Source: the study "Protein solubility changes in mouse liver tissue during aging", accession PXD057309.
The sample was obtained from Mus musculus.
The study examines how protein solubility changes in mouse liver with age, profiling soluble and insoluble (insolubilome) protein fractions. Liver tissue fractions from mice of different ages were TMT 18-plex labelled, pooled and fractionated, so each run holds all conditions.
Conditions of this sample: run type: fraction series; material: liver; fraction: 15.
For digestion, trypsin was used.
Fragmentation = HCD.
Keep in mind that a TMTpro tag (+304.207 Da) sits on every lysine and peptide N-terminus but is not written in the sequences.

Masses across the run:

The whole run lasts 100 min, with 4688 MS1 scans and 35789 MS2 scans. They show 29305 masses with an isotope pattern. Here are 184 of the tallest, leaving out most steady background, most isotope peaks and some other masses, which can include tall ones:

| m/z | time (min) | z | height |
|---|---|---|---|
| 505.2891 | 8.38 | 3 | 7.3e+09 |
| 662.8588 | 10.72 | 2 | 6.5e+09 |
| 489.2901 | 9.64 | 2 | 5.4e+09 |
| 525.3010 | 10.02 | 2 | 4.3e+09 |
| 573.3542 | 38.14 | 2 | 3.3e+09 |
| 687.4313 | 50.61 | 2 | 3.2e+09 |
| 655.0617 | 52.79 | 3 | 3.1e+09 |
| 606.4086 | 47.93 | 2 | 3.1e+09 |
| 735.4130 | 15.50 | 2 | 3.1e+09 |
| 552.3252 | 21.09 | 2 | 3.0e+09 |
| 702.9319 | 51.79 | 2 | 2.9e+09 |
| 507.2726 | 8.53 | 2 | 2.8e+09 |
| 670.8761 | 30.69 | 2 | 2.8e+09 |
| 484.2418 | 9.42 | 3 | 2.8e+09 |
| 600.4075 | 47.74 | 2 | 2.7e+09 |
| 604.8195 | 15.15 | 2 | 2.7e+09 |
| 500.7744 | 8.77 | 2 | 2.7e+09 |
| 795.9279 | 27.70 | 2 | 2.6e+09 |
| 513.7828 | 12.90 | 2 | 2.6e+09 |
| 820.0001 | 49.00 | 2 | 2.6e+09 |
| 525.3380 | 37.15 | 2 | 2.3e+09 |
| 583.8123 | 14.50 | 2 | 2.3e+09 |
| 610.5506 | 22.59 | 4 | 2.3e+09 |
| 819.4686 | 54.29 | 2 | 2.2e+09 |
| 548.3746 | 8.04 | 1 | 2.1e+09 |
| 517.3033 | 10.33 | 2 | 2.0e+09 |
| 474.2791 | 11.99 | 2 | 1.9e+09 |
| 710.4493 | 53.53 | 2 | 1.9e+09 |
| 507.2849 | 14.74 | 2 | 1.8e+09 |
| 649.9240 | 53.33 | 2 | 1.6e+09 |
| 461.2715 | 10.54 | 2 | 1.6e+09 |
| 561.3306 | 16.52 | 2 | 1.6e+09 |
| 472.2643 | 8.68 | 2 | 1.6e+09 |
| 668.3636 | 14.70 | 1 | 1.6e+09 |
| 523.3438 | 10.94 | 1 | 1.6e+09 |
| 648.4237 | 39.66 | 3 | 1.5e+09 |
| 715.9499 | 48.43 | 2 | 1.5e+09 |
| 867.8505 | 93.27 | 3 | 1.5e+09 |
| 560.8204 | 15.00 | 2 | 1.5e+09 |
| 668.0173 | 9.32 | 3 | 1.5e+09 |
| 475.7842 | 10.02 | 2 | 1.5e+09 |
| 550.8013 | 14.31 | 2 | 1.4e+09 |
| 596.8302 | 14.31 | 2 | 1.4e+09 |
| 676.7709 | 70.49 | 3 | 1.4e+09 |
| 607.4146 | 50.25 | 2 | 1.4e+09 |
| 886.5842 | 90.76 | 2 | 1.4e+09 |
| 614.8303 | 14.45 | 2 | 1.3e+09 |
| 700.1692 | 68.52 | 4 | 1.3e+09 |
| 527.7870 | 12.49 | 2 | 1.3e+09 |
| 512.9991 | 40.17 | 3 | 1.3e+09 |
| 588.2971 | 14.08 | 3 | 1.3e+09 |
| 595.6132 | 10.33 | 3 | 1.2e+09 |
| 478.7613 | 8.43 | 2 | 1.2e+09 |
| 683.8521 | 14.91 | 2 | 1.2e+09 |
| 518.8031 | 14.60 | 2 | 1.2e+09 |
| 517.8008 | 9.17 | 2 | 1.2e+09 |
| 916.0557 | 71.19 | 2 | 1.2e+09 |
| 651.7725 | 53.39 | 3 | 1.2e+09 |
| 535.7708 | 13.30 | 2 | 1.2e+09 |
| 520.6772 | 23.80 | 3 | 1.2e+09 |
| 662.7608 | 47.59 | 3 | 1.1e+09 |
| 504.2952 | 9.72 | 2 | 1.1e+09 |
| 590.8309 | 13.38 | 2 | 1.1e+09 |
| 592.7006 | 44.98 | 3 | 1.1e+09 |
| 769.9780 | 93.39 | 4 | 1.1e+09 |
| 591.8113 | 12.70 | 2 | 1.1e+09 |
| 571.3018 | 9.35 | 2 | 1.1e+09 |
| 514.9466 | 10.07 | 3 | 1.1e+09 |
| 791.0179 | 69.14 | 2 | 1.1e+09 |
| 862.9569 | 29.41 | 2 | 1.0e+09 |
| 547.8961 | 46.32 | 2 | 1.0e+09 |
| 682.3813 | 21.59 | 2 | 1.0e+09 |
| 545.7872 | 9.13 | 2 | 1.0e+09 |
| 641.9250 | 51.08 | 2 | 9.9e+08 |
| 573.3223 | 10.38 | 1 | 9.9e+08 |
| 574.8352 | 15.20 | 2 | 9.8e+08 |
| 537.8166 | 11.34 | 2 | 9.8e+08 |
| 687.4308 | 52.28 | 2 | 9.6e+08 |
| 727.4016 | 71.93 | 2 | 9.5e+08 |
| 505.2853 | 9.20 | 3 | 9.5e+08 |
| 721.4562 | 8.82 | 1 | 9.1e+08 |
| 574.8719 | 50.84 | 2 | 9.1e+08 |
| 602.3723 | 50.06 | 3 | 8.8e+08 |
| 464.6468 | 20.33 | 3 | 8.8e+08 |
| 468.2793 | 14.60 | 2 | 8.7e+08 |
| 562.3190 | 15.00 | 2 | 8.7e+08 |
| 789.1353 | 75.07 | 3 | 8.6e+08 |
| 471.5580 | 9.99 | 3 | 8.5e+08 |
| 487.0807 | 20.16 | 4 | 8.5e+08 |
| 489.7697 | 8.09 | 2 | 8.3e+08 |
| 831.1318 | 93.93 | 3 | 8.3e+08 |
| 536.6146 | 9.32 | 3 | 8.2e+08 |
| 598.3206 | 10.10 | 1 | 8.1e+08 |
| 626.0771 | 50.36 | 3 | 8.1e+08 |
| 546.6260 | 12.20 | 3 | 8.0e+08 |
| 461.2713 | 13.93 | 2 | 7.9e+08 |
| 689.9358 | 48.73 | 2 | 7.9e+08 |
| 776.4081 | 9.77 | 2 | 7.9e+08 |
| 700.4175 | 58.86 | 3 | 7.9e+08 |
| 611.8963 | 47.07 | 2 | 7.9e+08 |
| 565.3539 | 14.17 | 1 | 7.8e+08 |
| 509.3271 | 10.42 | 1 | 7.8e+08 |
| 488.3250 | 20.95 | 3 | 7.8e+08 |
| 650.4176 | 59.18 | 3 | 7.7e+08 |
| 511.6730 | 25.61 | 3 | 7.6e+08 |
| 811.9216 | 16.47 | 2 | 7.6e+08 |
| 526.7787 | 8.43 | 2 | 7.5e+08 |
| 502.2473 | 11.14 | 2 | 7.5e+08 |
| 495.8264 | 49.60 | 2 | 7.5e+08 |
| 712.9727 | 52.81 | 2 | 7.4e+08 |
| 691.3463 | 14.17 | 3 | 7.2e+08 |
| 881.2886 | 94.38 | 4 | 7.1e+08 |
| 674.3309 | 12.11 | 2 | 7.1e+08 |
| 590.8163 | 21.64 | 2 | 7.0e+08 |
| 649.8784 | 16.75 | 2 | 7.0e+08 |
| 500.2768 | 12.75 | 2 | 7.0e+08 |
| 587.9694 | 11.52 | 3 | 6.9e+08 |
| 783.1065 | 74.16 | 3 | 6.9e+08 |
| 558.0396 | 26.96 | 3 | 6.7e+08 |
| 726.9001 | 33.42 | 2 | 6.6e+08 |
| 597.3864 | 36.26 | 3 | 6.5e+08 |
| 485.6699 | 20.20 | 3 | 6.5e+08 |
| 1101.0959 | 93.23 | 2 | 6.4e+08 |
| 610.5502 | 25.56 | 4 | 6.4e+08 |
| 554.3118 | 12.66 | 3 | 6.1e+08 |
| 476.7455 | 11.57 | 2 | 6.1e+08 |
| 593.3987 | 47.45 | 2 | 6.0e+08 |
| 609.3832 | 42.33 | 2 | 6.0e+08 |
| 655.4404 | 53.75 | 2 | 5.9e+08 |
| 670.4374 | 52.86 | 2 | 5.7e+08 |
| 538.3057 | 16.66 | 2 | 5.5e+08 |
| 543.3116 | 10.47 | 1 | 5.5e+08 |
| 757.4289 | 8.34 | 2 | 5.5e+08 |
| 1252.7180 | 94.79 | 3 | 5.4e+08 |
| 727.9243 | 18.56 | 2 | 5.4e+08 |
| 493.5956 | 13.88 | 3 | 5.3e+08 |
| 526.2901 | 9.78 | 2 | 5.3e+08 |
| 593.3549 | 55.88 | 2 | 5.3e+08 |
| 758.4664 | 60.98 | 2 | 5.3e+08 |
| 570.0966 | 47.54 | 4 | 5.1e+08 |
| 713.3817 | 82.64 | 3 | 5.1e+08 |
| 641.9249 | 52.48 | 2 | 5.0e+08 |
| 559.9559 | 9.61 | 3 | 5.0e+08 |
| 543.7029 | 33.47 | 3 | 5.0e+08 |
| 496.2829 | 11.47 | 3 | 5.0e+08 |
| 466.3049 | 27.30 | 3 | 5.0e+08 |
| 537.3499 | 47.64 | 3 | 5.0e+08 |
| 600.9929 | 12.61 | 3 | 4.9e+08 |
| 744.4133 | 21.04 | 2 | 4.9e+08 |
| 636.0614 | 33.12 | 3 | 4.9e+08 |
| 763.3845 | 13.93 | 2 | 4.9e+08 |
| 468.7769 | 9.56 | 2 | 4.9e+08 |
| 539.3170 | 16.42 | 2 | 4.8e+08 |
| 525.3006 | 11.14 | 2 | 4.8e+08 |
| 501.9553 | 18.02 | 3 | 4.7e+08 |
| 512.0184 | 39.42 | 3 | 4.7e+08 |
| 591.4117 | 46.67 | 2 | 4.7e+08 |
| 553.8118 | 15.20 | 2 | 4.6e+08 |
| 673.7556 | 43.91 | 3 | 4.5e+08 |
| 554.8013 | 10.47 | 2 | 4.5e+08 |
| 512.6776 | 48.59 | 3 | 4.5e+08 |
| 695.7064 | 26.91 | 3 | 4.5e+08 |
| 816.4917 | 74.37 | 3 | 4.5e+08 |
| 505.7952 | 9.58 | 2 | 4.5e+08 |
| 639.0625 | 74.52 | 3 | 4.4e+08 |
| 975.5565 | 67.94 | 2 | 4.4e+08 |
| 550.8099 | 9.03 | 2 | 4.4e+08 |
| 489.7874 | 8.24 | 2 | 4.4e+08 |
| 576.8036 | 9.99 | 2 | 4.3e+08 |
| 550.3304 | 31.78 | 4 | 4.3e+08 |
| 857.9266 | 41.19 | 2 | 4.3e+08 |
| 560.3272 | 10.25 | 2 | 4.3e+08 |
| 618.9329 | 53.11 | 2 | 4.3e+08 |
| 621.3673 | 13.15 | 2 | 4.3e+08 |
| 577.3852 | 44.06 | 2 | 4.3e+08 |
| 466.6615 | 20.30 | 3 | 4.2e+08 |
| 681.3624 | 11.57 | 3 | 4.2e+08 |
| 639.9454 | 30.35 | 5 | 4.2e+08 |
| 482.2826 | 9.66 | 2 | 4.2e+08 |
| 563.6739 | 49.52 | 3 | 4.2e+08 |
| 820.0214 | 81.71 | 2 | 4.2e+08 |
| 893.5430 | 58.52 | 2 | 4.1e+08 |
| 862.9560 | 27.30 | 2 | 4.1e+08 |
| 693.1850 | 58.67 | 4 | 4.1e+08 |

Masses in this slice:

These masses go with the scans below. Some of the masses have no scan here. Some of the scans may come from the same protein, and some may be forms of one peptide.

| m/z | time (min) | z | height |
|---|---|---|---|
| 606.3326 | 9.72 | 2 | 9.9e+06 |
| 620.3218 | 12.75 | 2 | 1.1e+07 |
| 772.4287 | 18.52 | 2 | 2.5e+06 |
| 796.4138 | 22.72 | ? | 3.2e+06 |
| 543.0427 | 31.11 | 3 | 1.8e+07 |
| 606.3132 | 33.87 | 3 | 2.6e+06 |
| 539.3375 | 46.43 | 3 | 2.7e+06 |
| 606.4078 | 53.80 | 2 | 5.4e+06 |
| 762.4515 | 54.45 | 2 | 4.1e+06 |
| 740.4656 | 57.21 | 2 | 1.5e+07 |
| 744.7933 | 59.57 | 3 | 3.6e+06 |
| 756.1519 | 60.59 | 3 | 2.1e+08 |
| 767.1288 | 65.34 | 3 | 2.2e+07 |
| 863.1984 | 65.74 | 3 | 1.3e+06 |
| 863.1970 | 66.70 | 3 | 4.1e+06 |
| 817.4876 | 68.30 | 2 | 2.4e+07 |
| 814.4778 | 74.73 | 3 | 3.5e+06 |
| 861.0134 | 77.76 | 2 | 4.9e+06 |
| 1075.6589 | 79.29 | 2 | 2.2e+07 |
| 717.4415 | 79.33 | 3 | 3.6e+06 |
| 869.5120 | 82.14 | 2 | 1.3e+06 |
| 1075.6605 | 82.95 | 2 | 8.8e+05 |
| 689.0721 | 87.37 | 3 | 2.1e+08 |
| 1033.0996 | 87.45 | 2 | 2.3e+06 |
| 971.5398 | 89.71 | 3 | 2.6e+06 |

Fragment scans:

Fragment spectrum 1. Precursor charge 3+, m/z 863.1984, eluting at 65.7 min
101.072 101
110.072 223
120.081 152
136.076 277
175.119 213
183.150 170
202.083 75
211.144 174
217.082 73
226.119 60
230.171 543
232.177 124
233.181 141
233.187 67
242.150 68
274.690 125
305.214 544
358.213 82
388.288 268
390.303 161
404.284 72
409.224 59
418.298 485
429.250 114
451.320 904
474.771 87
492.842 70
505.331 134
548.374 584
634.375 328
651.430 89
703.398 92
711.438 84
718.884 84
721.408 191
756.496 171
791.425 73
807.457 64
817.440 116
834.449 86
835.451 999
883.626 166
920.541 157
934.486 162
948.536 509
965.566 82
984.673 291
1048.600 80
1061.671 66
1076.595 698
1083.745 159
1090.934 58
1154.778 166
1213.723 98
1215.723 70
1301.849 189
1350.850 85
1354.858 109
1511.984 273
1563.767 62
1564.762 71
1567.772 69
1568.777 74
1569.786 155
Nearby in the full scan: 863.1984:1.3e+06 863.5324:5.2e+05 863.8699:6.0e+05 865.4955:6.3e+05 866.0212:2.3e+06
Top hit: LSESNIQPIFAVTKK
Confidence in the match: very high, 99%
Lower-ranked matches: nothing close
Source protein: Integrin beta-2 (Itgb2, P11835)
Peaks accounted for: 451.320: y1, 883.626: y2, 984.673: y3, 492.842: y3(2+), 1083.745: y4, 1154.778: y5, 1301.849: y6, 651.430: y6(2+), 1511.984: y8, 756.496: y8(2+), 418.298: b1, 505.331: b2, 634.375: b3, 721.408: b4, 835.451: b5, 948.536: b6, 1076.595: b7, 703.398: b4-18, 817.440: b5-18, 390.303: a1, 807.457: a5, 920.541: a6, 1048.600: a7, 183.150: internal PI-28, 202.083: internal SN, 211.144: internal PI, 217.082: internal SE, 226.119: internal QP, 242.150: internal IQ, 358.213: internal PIF, 429.250: internal PIFA, 101.072: immonium Q, 120.081: immonium F, 305.214: intact tag

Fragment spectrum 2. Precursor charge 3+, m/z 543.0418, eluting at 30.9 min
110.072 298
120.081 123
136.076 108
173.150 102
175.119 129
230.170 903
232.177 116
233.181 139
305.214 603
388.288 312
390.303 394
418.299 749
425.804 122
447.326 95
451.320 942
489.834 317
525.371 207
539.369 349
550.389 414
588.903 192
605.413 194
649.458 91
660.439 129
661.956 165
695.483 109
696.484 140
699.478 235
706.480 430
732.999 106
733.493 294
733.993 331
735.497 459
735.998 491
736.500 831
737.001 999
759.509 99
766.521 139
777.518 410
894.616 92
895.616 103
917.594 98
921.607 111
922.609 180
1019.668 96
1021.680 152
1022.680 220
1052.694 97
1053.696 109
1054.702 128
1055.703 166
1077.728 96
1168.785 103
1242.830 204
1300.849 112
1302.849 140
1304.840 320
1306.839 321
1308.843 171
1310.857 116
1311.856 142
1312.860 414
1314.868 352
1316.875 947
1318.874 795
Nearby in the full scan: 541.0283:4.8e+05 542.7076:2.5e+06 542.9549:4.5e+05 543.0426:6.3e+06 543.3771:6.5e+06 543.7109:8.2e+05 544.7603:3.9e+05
Top hit: IKAGVVK
Confidence in the match: very high, 99%
Lower-ranked matches: nothing close
Source protein: Aldo-keto reductase family 1 member C13 (Akr1c13, Q8VC28)
Peaks accounted for: 451.320: y1, 550.389: y2, 649.458: y3, 706.480: y4, 777.518: y5, 605.413: y6(2+), 418.299: b1, 425.804: b2(2+), 489.834: b4(2+), 1077.728: b5, 539.369: b5(2+), 588.903: b6(2+), 390.303: a1, 660.439: internal KAGV, 305.214: intact tag

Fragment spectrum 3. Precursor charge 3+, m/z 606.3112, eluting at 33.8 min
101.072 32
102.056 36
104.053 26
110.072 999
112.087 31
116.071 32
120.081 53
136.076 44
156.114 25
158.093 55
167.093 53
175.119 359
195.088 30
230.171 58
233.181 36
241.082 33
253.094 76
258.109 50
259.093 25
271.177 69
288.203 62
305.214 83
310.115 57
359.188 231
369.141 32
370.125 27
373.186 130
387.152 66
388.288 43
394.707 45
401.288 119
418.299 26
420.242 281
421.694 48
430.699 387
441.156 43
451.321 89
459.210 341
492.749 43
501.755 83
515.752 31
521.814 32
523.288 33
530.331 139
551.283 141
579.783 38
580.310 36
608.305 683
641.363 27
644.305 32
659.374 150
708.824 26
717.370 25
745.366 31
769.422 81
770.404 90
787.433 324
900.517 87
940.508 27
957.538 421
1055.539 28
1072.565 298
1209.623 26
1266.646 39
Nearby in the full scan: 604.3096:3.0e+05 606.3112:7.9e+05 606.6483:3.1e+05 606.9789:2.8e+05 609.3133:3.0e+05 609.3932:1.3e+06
Top hit: DMGHDGIQEEILR
Confidence in the match: very high, 99%
Lower-ranked matches: nothing close
Source protein: Chromatin-remodeling ATPase INO80 (Ino80, Q6ZPV2)
Peaks accounted for: 175.119: y1, 288.203: y2, 401.288: y3, 530.331: y4, 659.374: y5, 787.433: y6, 900.517: y7, 957.538: y8, 1072.565: y9, 1209.623: y10, 1266.646: y11, 420.242: b1, 551.283: b2, 608.305: b3, 745.366: b4, 373.186: b4(2+), 430.699: b5(2+), 459.210: b6(2+), 515.752: b7(2+), 579.783: b8(2+), 644.305: b9(2+), 708.824: b10(2+), 158.093: y1-17, 271.177: y2-17, 641.363: y5-18, 769.422: y6-18, 770.404: y6-17, 940.508: y8-17, 1055.539: y9-17, 421.694: b5-18(2+), 523.288: a2, 580.310: a3, 717.370: a4, 167.093: internal GH-28, 195.088: internal GH, 241.082: internal EE-18, 253.094: internal HD, 258.109: internal QE, 259.093: internal EE, 310.115: internal GHD, 369.141: internal QEE-18, 387.152: internal QEE, 441.156: internal MGHD, 101.072: immonium Q, 102.056: immonium E, 104.053: immonium M, 110.072: immonium H, 112.087: immonium R-17, 305.214: intact tag

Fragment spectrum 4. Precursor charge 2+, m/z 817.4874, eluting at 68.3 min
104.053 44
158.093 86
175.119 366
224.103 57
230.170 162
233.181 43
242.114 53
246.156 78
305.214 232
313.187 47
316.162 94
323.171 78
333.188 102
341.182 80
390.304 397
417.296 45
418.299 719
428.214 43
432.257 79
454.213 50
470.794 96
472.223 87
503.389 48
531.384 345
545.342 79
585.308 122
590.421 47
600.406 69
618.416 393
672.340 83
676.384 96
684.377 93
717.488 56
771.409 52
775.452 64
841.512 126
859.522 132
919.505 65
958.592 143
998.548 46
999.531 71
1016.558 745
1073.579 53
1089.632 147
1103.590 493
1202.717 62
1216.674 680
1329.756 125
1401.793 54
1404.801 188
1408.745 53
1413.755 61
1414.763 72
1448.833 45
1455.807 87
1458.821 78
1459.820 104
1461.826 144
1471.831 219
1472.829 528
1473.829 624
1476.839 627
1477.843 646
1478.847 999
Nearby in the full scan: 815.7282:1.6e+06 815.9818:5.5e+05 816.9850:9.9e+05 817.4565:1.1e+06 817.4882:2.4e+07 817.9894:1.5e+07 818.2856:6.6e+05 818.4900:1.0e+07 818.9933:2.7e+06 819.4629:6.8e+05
Top hit: LLSPGSVMLVSAR
Confidence in the match: very high, 99%
Lower-ranked matches: nothing close
Source protein: Sepiapterin reductase (Spr, Q64105)
Peaks accounted for: 175.119: y1, 246.156: y2, 333.188: y3, 432.257: y4, 545.342: y5, 676.384: y6, 775.452: y7, 919.505: y9, 1016.558: y10, 1103.590: y11, 1216.674: y12, 418.299: b1, 531.384: b2, 618.416: b3, 859.522: b6, 958.592: b7, 1089.632: b8, 1202.717: b9, 158.093: y1-17, 316.162: y3-17, 998.548: y10-18, 999.531: y10-17, 600.406: b3-18, 841.512: b6-18, 390.304: a1, 503.389: a2, 590.421: a3, 224.103: internal SPG-18, 242.114: internal SPG, 341.182: internal PGSV, 472.223: internal PGSVM, 585.308: internal PGSVML, 104.053: immonium M, 305.214: intact tag

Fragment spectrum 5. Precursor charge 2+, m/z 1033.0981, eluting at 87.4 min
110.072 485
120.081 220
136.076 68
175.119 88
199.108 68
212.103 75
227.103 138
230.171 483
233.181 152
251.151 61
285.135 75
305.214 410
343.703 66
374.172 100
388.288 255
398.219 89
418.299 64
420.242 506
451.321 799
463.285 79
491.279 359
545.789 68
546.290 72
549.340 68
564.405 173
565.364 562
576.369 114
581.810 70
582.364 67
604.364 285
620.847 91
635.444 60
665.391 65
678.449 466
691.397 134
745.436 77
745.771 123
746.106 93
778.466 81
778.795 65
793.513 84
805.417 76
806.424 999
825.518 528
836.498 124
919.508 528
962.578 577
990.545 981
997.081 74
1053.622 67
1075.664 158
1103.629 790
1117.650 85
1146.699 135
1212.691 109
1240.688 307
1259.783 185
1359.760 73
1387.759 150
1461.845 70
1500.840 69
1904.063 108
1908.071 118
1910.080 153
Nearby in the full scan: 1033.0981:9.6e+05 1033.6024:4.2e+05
Top hit: DALSDLALHFLNK
Confidence in the match: high, 90%
Lower-ranked matches: nothing close
Source protein: T-complex protein 1 subunit delta (Cct4, P80315)
Peaks accounted for: 451.321: y1, 565.364: y2, 678.449: y3, 825.518: y4, 962.578: y5, 1075.664: y6, 1146.699: y7, 1259.783: y8, 1461.845: y10, 420.242: b1, 491.279: b2, 604.364: b3, 691.397: b4, 806.424: b5, 919.508: b6, 990.545: b7, 1103.629: b8, 1240.688: b9, 620.847: b9(2+), 1387.759: b10, 1500.840: b11, 463.285: a2, 576.369: a3, 1212.691: a9, 1359.760: a10, 251.151: internal LH, 285.135: internal HF, 398.219: internal LHF, 110.072: immonium H, 120.081: immonium F, 305.214: intact tag

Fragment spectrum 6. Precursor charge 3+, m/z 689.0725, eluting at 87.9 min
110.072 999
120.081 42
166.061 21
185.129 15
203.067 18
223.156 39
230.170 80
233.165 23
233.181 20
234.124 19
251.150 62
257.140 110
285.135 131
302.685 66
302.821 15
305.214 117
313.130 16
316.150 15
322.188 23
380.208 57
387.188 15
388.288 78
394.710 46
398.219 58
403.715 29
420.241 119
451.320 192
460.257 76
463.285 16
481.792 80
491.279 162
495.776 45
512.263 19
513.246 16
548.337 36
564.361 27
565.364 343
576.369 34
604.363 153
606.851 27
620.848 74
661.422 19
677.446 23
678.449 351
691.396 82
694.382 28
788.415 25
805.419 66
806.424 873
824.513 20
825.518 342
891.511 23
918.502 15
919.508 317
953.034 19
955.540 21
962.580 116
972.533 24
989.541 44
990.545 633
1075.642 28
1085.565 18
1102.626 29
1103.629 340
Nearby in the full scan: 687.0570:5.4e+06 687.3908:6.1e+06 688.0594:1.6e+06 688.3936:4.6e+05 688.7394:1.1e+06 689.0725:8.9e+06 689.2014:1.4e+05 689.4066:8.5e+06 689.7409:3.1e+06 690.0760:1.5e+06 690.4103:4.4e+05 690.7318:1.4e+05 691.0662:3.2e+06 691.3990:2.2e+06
Same neutral mass as scan 5, at another charge. The peaks in common include scan 5's b7, b8, b9(2+), y1, y2, y3, y4 and y5.
Top hit: DALSDLALHFLNK
Confidence in the match: very high, 99%
Lower-ranked matches: nothing close
Source protein: T-complex protein 1 subunit delta (Cct4, P80315)
Peaks accounted for: 451.320: y1, 565.364: y2, 678.449: y3, 825.518: y4, 962.580: y5, 481.792: y5(2+), 420.241: b1, 491.279: b2, 604.363: b3, 691.396: b4, 806.424: b5, 919.508: b6, 990.545: b7, 1103.629: b8, 620.848: b9(2+), 694.382: b10(2+), 548.337: y2-17, 661.422: y3-17, 788.415: b5-18, 972.533: b7-18, 463.285: a2, 576.369: a3, 891.511: a6, 185.129: internal AL, 203.067: internal SD, 223.156: internal LH-28, 251.150: internal LH, 257.140: internal HF-28, 285.135: internal HF, 316.150: internal LSD, 322.188: internal ALH, 387.188: internal ALSD, 398.219: internal LHF, 512.263: internal HFLN, 110.072: immonium H, 120.081: immonium F, 305.214: intact tag

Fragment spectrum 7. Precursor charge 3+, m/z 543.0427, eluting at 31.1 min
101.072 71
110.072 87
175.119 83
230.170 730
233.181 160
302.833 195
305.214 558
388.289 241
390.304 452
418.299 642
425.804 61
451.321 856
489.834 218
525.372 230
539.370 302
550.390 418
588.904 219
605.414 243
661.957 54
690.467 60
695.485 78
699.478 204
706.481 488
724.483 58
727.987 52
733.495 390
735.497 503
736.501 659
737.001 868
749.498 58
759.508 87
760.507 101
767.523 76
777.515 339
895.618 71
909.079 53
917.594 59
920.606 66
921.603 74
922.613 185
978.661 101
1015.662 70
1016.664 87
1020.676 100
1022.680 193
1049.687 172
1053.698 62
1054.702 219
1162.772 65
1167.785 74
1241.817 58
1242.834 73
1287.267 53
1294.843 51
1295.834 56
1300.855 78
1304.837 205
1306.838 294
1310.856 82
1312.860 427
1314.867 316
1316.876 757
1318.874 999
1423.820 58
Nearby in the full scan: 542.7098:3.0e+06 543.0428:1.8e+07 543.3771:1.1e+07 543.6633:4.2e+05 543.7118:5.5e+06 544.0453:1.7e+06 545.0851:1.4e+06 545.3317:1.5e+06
Same precursor as scan 2 and at about the same time. The peaks in common include scan 2's b4(2+), b5(2+), b6(2+), y1, y2, y4, y5 and y6(2+).
Top hit: IKAGVVK
Confidence in the match: very high, 99%
Lower-ranked matches: nothing close
Source protein: Aldo-keto reductase family 1 member C13 (Akr1c13, Q8VC28)
Peaks accounted for: 451.321: y1, 550.390: y2, 706.481: y4, 777.515: y5, 605.414: y6(2+), 418.299: b1, 425.804: b2(2+), 978.661: b4, 489.834: b4(2+), 539.370: b5(2+), 588.904: b6(2+), 390.304: a1, 305.214: intact tag

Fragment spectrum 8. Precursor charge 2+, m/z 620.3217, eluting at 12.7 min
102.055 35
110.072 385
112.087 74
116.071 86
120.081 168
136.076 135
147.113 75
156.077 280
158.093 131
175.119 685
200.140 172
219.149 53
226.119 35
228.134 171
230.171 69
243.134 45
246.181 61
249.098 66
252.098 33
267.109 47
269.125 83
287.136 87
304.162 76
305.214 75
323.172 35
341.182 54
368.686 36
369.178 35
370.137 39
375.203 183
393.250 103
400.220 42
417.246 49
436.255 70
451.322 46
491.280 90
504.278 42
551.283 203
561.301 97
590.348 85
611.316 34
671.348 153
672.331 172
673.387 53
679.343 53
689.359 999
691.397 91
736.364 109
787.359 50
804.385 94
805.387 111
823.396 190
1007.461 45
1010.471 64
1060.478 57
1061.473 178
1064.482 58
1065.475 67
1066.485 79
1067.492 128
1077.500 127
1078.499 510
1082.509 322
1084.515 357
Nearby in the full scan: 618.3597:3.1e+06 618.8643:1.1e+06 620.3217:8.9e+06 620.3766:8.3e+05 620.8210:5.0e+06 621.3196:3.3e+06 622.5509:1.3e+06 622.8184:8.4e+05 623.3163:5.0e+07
Top hit: MDQGSIER
Confidence in the match: very high, 99%
Lower-ranked matches: nothing close
Source protein: Nipped-B-like protein (Nipbl, Q6KCD5)
Peaks accounted for: 175.119: y1, 304.162: y2, 417.246: y3, 504.278: y4, 561.301: y5, 689.359: y6, 804.385: y7, 436.255: b1, 551.283: b2, 679.343: b3, 736.364: b4, 823.396: b5, 158.093: y1-17, 287.136: y2-17, 400.220: y3-17, 671.348: y6-18, 672.331: y6-17, 787.359: y7-17, 805.387: b5-18, 611.316: p-18(2+), 243.134: internal IE, 102.055: immonium E, 112.087: immonium R-17, 305.214: intact tag

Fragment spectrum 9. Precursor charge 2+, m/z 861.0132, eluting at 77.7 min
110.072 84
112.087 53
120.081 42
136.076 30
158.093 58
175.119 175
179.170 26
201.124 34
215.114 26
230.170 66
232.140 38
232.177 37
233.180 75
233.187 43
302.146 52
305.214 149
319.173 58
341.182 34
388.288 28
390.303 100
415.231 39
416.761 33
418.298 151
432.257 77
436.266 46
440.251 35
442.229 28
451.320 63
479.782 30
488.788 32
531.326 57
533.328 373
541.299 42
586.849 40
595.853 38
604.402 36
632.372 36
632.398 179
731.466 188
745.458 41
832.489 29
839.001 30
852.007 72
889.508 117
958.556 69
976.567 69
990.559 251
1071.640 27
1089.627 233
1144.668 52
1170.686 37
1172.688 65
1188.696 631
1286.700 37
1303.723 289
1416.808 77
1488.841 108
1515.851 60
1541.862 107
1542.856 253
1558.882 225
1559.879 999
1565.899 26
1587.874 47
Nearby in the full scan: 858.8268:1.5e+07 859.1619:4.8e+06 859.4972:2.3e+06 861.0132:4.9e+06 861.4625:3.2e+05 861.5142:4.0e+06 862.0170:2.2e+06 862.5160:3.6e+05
Top hit: LDVVTGSLTVLSGR
Confidence in the match: very high, 99%
Lower-ranked matches: nothing close
Source protein: EMILIN-1 (Emilin1, Q99K41)
Peaks accounted for: 175.119: y1, 232.140: y2, 319.173: y3, 432.257: y4, 531.326: y5, 632.372: y6, 745.458: y7, 832.489: y8, 889.508: y9, 990.559: y10, 1188.696: y12, 1303.723: y13, 418.298: b1, 533.328: b2, 632.398: b3, 731.466: b4, 976.567: b7, 158.093: y1-17, 215.114: y2-17, 302.146: y3-17, 415.231: y4-17, 1170.686: y12-18, 1286.700: y13-17, 958.556: b7-18, 1071.640: b8-18, 1172.688: b9-18, 390.303: a1, 604.402: a3, 852.007: p-18(2+), 201.124: internal VT, 112.087: immonium R-17, 305.214: intact tag

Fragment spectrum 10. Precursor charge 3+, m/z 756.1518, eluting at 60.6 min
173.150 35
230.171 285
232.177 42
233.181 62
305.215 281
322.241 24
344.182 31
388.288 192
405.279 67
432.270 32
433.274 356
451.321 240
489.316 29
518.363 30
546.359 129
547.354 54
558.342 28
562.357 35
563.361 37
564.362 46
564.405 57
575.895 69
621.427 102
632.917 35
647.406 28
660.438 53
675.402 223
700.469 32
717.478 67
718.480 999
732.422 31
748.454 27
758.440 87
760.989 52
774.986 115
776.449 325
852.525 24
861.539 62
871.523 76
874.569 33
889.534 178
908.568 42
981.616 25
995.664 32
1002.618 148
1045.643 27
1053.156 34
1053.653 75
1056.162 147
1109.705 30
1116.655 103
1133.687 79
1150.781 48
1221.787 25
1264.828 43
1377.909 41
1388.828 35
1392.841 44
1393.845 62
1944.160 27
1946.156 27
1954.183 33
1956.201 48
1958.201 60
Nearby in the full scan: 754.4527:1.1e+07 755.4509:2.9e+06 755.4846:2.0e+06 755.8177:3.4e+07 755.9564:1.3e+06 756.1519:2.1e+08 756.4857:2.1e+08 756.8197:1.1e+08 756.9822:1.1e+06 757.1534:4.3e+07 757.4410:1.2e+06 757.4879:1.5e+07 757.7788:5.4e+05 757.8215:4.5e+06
Top hit: QLETILNKPGLK
Confidence in the match: very high, 99%
Lower-ranked matches: nothing close
Source protein: a variant or close relative of Aldo-keto reductase family 1 member C13 (Akr1c13, Q8VC28)
Peaks accounted for: 451.321: y1, 564.405: y2, 621.427: y3, 718.480: y4, 1150.781: y5, 575.895: y5(2+), 1264.828: y6, 632.917: y6(2+), 1377.909: y7, 433.274: b1, 546.359: b2, 675.402: b3, 776.449: b4, 889.534: b5, 1002.618: b6, 1116.655: b7, 774.986: b8(2+), 908.568: b11(2+), 700.469: y4-18, 852.525: y10-17(2+), 758.440: b4-18, 871.523: b5-18, 405.279: a1, 518.363: a2, 647.406: a3, 748.454: a4, 861.539: a5, 344.182: internal LET, 547.354: internal NK, 660.438: internal LNK, 305.215: intact tag

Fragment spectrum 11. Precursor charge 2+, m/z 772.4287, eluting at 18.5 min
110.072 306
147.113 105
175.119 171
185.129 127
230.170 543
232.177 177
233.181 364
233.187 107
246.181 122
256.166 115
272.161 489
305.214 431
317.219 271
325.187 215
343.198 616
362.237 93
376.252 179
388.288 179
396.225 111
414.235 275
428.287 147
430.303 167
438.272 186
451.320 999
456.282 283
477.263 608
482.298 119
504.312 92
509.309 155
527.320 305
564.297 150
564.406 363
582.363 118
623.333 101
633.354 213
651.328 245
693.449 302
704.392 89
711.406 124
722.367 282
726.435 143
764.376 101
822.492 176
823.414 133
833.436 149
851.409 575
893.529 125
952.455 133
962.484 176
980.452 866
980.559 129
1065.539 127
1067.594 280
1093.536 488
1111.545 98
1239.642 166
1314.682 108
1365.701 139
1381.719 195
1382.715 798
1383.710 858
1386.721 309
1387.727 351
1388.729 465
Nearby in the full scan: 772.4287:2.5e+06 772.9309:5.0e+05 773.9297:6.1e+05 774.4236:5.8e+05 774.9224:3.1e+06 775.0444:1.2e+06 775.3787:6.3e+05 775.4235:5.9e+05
Top hit: GDSSAEELK
Confidence in the match: very high, 99%
Lower-ranked matches: nothing close
Source protein: Large ribosomal subunit protein eL13 (Rpl13, P47963)
Peaks accounted for: 451.320: y1, 564.406: y2, 693.449: y3, 822.492: y4, 893.529: y5, 980.559: y6, 1067.594: y7, 362.237: b1, 477.263: b2, 564.297: b3, 651.328: b4, 722.367: b5, 851.409: b6, 980.452: b7, 1093.536: b8, 623.333: a4, 823.414: a6, 952.455: a7, 1065.539: a8, 305.214: intact tag
Likely co-fragmented peptide: AQEAEEMK [z=2] - 504.312: b2, 582.363: y2, 633.354: b3, 704.392: b4, 711.406: y3, 833.436: b5, 962.484: b6

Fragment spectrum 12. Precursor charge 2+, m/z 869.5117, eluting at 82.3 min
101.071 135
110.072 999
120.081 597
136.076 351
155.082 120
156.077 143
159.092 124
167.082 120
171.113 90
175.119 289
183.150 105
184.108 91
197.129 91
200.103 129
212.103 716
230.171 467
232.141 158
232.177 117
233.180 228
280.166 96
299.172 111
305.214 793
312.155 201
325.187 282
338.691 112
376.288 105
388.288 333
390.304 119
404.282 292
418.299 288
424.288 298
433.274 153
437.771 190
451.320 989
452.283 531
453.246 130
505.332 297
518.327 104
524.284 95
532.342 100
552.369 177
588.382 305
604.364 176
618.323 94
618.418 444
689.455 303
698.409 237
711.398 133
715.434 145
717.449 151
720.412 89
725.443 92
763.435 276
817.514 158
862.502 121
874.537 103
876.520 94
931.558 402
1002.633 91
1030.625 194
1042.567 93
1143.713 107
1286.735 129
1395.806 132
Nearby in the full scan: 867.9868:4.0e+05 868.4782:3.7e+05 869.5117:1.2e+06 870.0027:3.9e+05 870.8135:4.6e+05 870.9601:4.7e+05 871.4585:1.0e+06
Top hit: FPVDIFYTK
Confidence in the match: very high, 99%
Lower-ranked matches: nothing close
Source protein: Pre-mRNA-splicing factor ATP-dependent RNA helicase DHX16 (Dhx16, Q921Y1)
Peaks accounted for: 451.320: y1, 552.369: y2, 715.434: y3, 862.502: y4, 1286.735: y8, 452.283: b1, 763.435: b4, 876.520: b5, 698.409: y3-17, 424.288: a1, 312.155: internal PVD, 120.081: immonium F, 136.076: immonium Y, 305.214: intact tag

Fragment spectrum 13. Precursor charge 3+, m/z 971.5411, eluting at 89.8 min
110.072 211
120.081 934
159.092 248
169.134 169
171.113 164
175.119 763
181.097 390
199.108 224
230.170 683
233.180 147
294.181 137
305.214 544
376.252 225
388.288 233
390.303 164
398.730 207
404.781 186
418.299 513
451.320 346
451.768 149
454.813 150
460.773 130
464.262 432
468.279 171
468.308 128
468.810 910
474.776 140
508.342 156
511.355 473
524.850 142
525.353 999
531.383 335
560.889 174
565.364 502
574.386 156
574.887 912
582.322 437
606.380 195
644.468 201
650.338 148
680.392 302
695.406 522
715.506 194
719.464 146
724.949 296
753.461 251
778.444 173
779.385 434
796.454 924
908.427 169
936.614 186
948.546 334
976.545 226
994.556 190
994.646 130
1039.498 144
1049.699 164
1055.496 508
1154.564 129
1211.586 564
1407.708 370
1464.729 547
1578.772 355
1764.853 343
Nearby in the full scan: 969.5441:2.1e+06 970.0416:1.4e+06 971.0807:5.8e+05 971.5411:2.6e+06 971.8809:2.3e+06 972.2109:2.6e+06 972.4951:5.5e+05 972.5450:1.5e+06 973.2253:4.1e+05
Top hit: AKQIVWNGPVGVFEWEAFAR
Confidence in the match: very high, 99%
Lower-ranked matches: nothing close
Source protein: Phosphoglycerate kinase 1 (Pgk1, P09411)
Peaks accounted for: 175.119: y1, 464.262: y4, 779.385: y6, 908.427: y7, 1055.496: y8, 1154.564: y9, 1211.586: y10, 1407.708: y12, 1464.729: y13, 1578.772: y14, 1764.853: y15, 376.252: b1, 404.781: b2(2+), 936.614: b3, 468.810: b3(2+), 1049.699: b4, 525.353: b4(2+), 574.887: b5(2+), 724.949: b7(2+), 753.461: b8(2+), 120.081: immonium F, 159.092: immonium W, 305.214: intact tag

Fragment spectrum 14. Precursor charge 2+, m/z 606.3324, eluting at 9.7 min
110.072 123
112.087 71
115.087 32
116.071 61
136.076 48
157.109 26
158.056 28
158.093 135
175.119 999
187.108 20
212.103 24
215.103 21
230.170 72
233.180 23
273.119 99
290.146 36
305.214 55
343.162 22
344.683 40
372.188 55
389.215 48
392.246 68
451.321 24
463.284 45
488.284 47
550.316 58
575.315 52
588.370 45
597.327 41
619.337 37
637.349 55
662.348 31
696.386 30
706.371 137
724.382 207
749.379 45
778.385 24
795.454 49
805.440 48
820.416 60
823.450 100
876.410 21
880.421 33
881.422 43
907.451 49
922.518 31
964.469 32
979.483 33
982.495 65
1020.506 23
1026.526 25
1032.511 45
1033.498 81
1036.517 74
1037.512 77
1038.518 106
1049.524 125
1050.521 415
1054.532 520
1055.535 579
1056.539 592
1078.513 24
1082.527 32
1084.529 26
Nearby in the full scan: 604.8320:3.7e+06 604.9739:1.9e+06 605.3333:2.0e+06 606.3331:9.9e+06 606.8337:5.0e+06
Top hit: SASSSVVDR
Confidence in the match: very high, 99%
Lower-ranked matches: nothing close
Source protein: Tyrosine-protein phosphatase non-receptor type 12 (Ptpn12, P35831)
Peaks accounted for: 175.119: y1, 290.146: y2, 389.215: y3, 488.284: y4, 575.315: y5, 662.348: y6, 749.379: y7, 820.416: y8, 392.246: b1, 463.284: b2, 550.316: b3, 637.349: b4, 724.382: b5, 823.450: b6, 922.518: b7, 157.109: y1-18, 158.093: y1-17, 273.119: y2-17, 372.188: y3-17, 619.337: b4-18, 706.371: b5-18, 805.440: b6-18, 696.386: a5, 795.454: a6, 597.327: p-18(2+), 112.087: immonium R-17, 305.214: intact tag

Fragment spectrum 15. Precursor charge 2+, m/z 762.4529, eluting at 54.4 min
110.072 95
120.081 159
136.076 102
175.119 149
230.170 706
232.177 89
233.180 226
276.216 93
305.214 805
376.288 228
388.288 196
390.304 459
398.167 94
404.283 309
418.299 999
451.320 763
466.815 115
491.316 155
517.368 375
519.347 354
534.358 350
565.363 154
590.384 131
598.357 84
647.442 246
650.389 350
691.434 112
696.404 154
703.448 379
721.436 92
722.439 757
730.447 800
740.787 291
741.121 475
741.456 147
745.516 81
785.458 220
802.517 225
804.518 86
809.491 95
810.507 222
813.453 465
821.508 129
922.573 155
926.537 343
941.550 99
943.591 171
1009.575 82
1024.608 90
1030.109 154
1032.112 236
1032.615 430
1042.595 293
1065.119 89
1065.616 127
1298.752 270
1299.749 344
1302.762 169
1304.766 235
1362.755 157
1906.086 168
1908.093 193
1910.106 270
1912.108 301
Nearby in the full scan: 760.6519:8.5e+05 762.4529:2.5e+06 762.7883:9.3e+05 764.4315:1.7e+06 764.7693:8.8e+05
Top hit: ITMYLM[Oxidation]K
Confidence in the match: high, 90%
Lower-ranked matches: nothing close
Source protein: Sulfide:quinone oxidoreductase, mitochondrial (Sqor, Q9R112)
Peaks accounted for: 451.320: y1, 598.357: y2, 418.299: b1, 519.347: b2, 650.389: b3, 813.453: b4, 926.537: b5, 534.358: y2-64, 647.442: y3-64, 810.507: y4-64, 941.550: y5-64, 1042.595: y6-64, 1009.575: b6-64, 390.304: a1, 785.458: a4, 730.447: p-64(2+), 136.076: immonium Y, 305.214: intact tag

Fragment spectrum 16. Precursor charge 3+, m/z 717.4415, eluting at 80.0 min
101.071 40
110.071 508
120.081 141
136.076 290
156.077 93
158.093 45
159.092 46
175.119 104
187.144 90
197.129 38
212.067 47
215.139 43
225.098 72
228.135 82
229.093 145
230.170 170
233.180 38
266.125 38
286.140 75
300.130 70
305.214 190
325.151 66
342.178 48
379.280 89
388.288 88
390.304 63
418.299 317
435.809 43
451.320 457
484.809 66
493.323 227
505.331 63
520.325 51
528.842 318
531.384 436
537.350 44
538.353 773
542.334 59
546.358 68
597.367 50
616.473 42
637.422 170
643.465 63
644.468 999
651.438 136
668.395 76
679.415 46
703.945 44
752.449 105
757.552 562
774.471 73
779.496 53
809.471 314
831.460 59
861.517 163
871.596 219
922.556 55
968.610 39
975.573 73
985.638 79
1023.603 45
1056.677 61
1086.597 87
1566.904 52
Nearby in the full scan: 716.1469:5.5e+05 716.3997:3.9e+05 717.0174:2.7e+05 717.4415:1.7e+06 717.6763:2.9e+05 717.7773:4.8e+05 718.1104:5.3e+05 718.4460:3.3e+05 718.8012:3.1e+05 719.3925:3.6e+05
Top hit: LLLINNAATLGDVSK
Confidence in the match: very high, 99%
Lower-ranked matches: nothing close
Source protein: Sepiapterin reductase (Spr, Q64105)
Peaks accounted for: 451.320: y1, 538.353: y2, 637.422: y3, 752.449: y4, 809.471: y5, 922.556: y6, 1023.603: y7, 418.299: b1, 531.384: b2, 644.468: b3, 757.552: b4, 871.596: b5, 985.638: b6, 1056.677: b7, 968.610: b6-17, 390.304: a1, 616.473: a3, 187.144: internal TL-28, 197.129: internal TL-18, 215.139: internal TL, 228.135: internal IN, 229.093: internal NN, 286.140: internal LGD, 300.130: internal NNA, 342.178: internal INN, 305.214: intact tag

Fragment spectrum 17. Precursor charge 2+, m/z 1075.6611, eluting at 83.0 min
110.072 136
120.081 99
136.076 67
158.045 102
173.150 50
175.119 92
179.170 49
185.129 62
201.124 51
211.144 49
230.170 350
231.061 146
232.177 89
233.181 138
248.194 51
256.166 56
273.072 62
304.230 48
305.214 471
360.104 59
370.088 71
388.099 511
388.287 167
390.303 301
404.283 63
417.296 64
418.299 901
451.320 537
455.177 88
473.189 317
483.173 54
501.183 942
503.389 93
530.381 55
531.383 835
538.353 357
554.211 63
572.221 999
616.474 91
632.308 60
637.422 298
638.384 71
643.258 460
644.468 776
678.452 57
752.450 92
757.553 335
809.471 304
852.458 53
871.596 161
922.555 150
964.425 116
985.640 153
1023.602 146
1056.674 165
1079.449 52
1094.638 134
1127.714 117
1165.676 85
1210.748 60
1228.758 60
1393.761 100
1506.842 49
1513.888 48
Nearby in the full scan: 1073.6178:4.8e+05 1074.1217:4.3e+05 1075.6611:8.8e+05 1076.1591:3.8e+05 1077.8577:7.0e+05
Same neutral mass as scan 16, at another charge, but 3 min later. The peaks in common include scan 16's b7, y1, y2, y3, y4, y5, y6 and y7.
Top hit: LLLINNAATLGDVSK
Confidence in the match: very high, 99%
Lower-ranked matches: nothing close
Source protein: Sepiapterin reductase (Spr, Q64105)
Peaks accounted for: 451.320: y1, 538.353: y2, 637.422: y3, 752.450: y4, 809.471: y5, 922.555: y6, 1023.602: y7, 1094.638: y8, 1165.676: y9, 1393.761: y11, 1506.842: y12, 418.299: b1, 531.383: b2, 644.468: b3, 757.553: b4, 871.596: b5, 985.640: b6, 1056.674: b7, 1127.714: b8, 1228.758: b9, 1513.888: b12, 1210.748: b9-18, 390.303: a1, 503.389: a2, 616.474: a3, 305.214: intact tag

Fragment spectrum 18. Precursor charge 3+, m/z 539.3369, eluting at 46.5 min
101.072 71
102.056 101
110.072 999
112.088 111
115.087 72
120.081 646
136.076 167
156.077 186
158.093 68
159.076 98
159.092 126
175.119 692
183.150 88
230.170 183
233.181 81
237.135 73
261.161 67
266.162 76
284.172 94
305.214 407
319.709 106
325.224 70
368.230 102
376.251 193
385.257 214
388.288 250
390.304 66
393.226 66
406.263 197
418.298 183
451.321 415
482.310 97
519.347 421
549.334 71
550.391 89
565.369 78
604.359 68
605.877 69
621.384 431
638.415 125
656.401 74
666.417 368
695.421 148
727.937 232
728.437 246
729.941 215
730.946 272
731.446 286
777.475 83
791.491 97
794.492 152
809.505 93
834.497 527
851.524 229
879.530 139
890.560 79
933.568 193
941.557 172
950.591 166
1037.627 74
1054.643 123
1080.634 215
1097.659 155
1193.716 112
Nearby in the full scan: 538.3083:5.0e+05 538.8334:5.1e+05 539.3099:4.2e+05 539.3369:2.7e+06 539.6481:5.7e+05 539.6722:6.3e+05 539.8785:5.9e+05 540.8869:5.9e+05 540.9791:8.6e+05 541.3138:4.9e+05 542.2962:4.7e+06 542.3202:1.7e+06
Top hit: TIFVGGVPRPLR
Confidence in the match: very high, 99%
Lower-ranked matches: nothing close
Source protein: Cytoplasmic polyadenylation element-binding protein 2 (Cpeb2, Q812E0) (or a close relative)
Peaks accounted for: 175.119: y1, 385.257: y3, 638.415: y5, 319.709: y5(2+), 851.524: y8, 950.591: y9, 1097.659: y10, 549.334: y10(2+), 605.877: y11(2+), 406.263: b1, 519.347: b2, 666.417: b3, 879.530: b6, 158.093: y1-17, 368.230: y3-17, 621.384: y5-17, 777.475: y7-17, 834.497: y8-17, 933.568: y9-17, 1080.634: y10-17, 1193.716: y11-17, 261.161: internal IF, 112.088: immonium R-17, 120.081: immonium F, 305.214: intact tag

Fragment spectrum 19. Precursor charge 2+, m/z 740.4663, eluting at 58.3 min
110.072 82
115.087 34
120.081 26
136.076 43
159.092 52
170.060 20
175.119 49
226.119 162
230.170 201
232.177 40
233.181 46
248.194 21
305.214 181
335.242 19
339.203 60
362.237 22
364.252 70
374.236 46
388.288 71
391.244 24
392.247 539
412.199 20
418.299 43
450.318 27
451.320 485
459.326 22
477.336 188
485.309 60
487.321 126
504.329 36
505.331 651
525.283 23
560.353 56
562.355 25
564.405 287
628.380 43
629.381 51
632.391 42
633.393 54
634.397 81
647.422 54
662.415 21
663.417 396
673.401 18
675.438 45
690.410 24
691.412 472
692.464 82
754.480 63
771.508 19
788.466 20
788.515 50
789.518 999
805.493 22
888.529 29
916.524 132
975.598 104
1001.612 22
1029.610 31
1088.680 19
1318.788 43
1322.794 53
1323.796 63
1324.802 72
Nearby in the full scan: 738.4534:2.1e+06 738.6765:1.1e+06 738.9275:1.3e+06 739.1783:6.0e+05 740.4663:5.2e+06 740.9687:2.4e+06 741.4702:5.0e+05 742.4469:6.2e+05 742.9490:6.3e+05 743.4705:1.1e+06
Top hit: SLWPQIK
Confidence in the match: very high, 99%
Lower-ranked matches: nothing close
Source protein: Delta-1-pyrroline-5-carboxylate dehydrogenase, mitochondrial (Aldh4a1, Q8CHT0)
Peaks accounted for: 451.320: y1, 564.405: y2, 692.464: y3, 789.518: y4, 975.598: y5, 1088.680: y6, 392.247: b1, 505.331: b2, 691.412: b3, 788.466: b4, 916.524: b5, 1029.610: b6, 675.438: y3-17, 771.508: y4-18, 487.321: b2-18, 673.401: b3-18, 364.252: a1, 477.336: a2, 663.417: a3, 888.529: a5, 1001.612: a6, 226.119: internal PQ, 339.203: internal PQI, 412.199: internal WPQ, 525.283: internal LWPQ, 159.092: immonium W, 305.214: intact tag

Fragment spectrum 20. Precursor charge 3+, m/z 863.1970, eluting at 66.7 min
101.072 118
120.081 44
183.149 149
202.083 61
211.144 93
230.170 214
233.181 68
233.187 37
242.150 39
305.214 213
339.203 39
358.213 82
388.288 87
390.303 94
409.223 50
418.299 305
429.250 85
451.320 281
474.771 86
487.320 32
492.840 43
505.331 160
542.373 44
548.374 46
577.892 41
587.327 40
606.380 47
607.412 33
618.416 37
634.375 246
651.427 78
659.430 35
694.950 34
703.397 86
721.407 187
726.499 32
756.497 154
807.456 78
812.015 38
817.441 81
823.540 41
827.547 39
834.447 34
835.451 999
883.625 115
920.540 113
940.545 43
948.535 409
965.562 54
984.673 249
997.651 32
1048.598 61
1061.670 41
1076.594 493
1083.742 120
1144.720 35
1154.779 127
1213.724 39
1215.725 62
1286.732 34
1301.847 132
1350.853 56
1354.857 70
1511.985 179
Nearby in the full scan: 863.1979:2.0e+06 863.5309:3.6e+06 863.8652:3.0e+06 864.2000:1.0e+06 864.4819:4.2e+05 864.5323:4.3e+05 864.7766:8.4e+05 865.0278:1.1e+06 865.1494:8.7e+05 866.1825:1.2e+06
Same precursor as scan 1. Shared peaks include that scan's y3, y3(2+), y4, y5, y6, y6(2+), y8 and y8(2+).
Top hit: LSESNIQPIFAVTKK
Confidence in the match: very high, 99%
Lower-ranked matches: nothing close
Source protein: Integrin beta-2 (Itgb2, P11835)
Peaks accounted for: 451.320: y1, 883.625: y2, 984.673: y3, 492.840: y3(2+), 1083.742: y4, 542.373: y4(2+), 1154.779: y5, 577.892: y5(2+), 1301.847: y6, 651.427: y6(2+), 1511.985: y8, 756.497: y8(2+), 418.299: b1, 505.331: b2, 634.375: b3, 721.407: b4, 835.451: b5, 948.535: b6, 1076.594: b7, 1286.732: b9, 812.015: y9-17(2+), 487.320: b2-18, 703.397: b4-18, 817.441: b5-18, 390.303: a1, 606.380: a3, 807.456: a5, 920.540: a6, 1048.598: a7, 183.149: internal PI-28, 202.083: internal SN, 211.144: internal PI, 242.150: internal IQ, 339.203: internal IQP, 358.213: internal PIF, 429.250: internal PIFA, 101.072: immonium Q, 120.081: immonium F, 305.214: intact tag

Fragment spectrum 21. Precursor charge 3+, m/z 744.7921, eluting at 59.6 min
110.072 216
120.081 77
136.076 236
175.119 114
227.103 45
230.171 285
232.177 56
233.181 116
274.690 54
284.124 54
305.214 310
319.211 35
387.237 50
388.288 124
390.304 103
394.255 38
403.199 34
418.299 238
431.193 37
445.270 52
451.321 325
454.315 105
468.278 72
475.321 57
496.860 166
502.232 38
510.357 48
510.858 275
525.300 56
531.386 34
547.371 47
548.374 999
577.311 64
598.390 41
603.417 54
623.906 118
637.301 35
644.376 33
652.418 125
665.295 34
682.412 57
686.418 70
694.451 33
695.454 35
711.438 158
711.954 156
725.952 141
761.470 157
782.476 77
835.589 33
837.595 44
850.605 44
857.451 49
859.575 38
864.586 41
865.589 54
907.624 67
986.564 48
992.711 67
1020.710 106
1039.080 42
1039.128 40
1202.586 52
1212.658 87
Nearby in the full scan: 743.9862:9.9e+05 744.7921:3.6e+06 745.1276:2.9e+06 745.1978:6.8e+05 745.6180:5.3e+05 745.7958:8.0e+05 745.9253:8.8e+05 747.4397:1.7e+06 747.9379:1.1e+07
Top hit: IKGLPEGFAYPK
Confidence in the match: very high, 99%
Lower-ranked matches: nothing close
Source protein: Sulfide:quinone oxidoreductase, mitochondrial (Sqor, Q9R112)
Peaks accounted for: 451.321: y1, 548.374: y2, 274.690: y2(2+), 711.438: y3, 782.476: y4, 986.564: y6, 1212.658: y8, 418.299: b1, 850.605: b2, 907.624: b3, 454.315: b3(2+), 1020.710: b4, 510.858: b4(2+), 623.906: b6(2+), 652.418: b7(2+), 725.952: b8(2+), 761.470: b9(2+), 390.304: a1, 992.711: a4, 227.103: internal PE, 284.124: internal PEG, 431.193: internal PEGF, 502.232: internal PEGFA, 603.417: internal KGL, 665.295: internal PEGFAY, 120.081: immonium F, 136.076: immonium Y, 305.214: intact tag

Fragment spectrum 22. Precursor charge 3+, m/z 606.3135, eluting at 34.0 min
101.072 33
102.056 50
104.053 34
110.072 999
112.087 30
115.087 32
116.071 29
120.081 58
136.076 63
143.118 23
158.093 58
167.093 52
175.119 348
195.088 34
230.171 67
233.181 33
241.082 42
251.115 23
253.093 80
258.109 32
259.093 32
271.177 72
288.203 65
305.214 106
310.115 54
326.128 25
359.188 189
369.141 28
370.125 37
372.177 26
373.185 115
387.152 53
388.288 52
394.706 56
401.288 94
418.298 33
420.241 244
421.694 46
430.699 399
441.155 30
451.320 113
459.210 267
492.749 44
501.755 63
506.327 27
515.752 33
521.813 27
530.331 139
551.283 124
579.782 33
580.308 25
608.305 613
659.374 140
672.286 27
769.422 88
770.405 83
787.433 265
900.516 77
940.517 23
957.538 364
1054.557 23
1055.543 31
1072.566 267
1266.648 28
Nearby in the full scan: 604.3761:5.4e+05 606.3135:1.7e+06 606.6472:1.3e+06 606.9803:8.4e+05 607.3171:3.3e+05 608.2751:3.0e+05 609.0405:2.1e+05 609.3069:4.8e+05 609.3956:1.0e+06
The same precursor as scan 3 and at about the same time. Recurring here: scan 3's y3, y4, y5, y6, y7, y8, y9 and y11.
Top hit: DMGHDGIQEEILR
Confidence in the match: very high, 99%
Lower-ranked matches: nothing close
Source protein: Chromatin-remodeling ATPase INO80 (Ino80, Q6ZPV2)
Peaks accounted for: 175.119: y1, 288.203: y2, 401.288: y3, 530.331: y4, 659.374: y5, 787.433: y6, 900.516: y7, 957.538: y8, 1072.566: y9, 1266.648: y11, 420.241: b1, 551.283: b2, 608.305: b3, 373.185: b4(2+), 430.699: b5(2+), 459.210: b6(2+), 515.752: b7(2+), 579.782: b8(2+), 158.093: y1-17, 271.177: y2-17, 769.422: y6-18, 770.405: y6-17, 940.517: y8-17, 1054.557: y9-18, 1055.543: y9-17, 421.694: b5-18(2+), 580.308: a3, 167.093: internal GH-28, 195.088: internal GH, 241.082: internal EE-18, 253.093: internal HD, 258.109: internal QE, 259.093: internal EE, 310.115: internal GHD, 326.128: internal MGH, 369.141: internal QEE-18, 372.177: internal EEI, 387.152: internal QEE, 441.155: internal MGHD, 101.072: immonium Q, 102.056: immonium E, 104.053: immonium M, 110.072: immonium H, 112.087: immonium R-17, 305.214: intact tag

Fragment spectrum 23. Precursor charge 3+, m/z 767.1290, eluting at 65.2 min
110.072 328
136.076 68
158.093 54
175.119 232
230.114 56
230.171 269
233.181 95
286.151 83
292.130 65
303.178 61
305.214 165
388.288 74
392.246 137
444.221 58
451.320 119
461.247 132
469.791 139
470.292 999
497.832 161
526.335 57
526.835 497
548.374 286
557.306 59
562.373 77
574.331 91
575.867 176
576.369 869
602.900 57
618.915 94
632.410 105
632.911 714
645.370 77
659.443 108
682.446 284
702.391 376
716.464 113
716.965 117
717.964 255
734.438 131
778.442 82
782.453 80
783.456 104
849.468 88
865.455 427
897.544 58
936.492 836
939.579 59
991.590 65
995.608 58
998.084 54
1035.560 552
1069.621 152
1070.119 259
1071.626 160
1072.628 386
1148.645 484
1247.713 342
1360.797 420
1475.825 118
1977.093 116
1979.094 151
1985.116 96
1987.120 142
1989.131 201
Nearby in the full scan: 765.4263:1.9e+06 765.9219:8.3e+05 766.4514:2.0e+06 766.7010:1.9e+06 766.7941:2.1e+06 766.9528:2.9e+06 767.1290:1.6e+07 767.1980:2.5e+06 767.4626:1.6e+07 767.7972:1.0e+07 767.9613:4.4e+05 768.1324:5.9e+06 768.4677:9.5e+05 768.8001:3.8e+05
Top hit: SKDIVLVAYGALGTQR
Confidence in the match: very high, 99%
Lower-ranked matches: nothing close
Source protein: Aldo-keto reductase family 1 member C13 (Akr1c13, Q8VC28)
Peaks accounted for: 175.119: y1, 303.178: y2, 461.247: y4, 574.331: y5, 645.370: y6, 702.391: y7, 865.455: y8, 936.492: y9, 1035.560: y10, 1148.645: y11, 1247.713: y12, 1360.797: y13, 1475.825: y14, 392.246: b1, 939.579: b3, 470.292: b3(2+), 526.835: b4(2+), 576.369: b5(2+), 632.911: b6(2+), 682.446: b7(2+), 717.964: b8(2+), 158.093: y1-17, 286.151: y2-17, 444.221: y4-17, 557.306: y5-17, 230.114: internal TQ, 292.130: internal AYG, 136.076: immonium Y, 305.214: intact tag

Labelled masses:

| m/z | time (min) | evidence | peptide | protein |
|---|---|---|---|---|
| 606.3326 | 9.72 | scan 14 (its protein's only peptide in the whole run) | SASSSVVDR | Ptpn12 (rests on one peptide) |
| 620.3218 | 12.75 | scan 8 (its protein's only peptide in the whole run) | MDQGSIER | Nipbl (rests on one peptide) |
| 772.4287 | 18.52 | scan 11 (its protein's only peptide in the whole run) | GDSSAEELK | Rpl13 (rests on one peptide) |
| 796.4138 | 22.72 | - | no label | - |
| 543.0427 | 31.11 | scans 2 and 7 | IKAGVVK | Akr1c13 |
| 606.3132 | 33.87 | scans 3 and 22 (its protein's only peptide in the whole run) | DMGHDGIQEEILR | Ino80 (rests on one peptide) |
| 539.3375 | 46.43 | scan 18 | TIFVGGVPRPLR | Cpeb2 (or a close relative) |
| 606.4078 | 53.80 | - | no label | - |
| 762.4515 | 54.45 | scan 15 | ITMYLM[Oxidation]K | Sqor |
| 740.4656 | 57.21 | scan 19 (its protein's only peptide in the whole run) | SLWPQIK | Aldh4a1 (rests on one peptide) |
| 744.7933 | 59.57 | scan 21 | IKGLPEGFAYPK | Sqor |
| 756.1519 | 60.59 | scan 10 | QLETILNKPGLK | a variant or close relative of Akr1c13 |
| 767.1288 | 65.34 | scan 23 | SKDIVLVAYGALGTQR | Akr1c13 |
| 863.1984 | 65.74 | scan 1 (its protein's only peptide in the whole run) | LSESNIQPIFAVTKK | Itgb2 (rests on one peptide) |
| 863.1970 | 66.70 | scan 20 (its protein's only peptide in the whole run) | LSESNIQPIFAVTKK | Itgb2 (rests on one peptide) |
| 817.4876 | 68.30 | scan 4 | LLSPGSVMLVSAR | Spr |
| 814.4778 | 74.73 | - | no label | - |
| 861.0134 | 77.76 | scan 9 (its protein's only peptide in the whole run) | LDVVTGSLTVLSGR | Emilin1 (rests on one peptide) |
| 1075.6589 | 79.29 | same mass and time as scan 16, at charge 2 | LLLINNAATLGDVSK | Spr |
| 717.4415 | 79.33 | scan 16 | LLLINNAATLGDVSK | Spr |
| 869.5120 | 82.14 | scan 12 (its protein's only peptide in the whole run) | FPVDIFYTK | Dhx16 (rests on one peptide) |
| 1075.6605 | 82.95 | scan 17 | LLLINNAATLGDVSK | Spr |
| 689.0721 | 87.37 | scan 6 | DALSDLALHFLNK | Cct4 |
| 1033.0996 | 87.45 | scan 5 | DALSDLALHFLNK | Cct4 |
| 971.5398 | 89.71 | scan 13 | AKQIVWNGPVGVFEWEAFAR | Pgk1 |

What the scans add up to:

- Scans 2, 7, 10 and 23: 3 peptides of Aldo-keto reductase family 1 member C13 (Akr1c13, Q8VC28) or of its close relatives.
- Scans 4, 16 and 17: 2 peptides of Sepiapterin reductase (Spr, Q64105). These scans cover residues 31-43 and 96-110 of its 261 residues.
- Scans 15 and 21: 2 peptides of Sulfide:quinone oxidoreductase, mitochondrial (Sqor, Q9R112). These scans cover residues 154-165 and 412-418 of its 450 residues.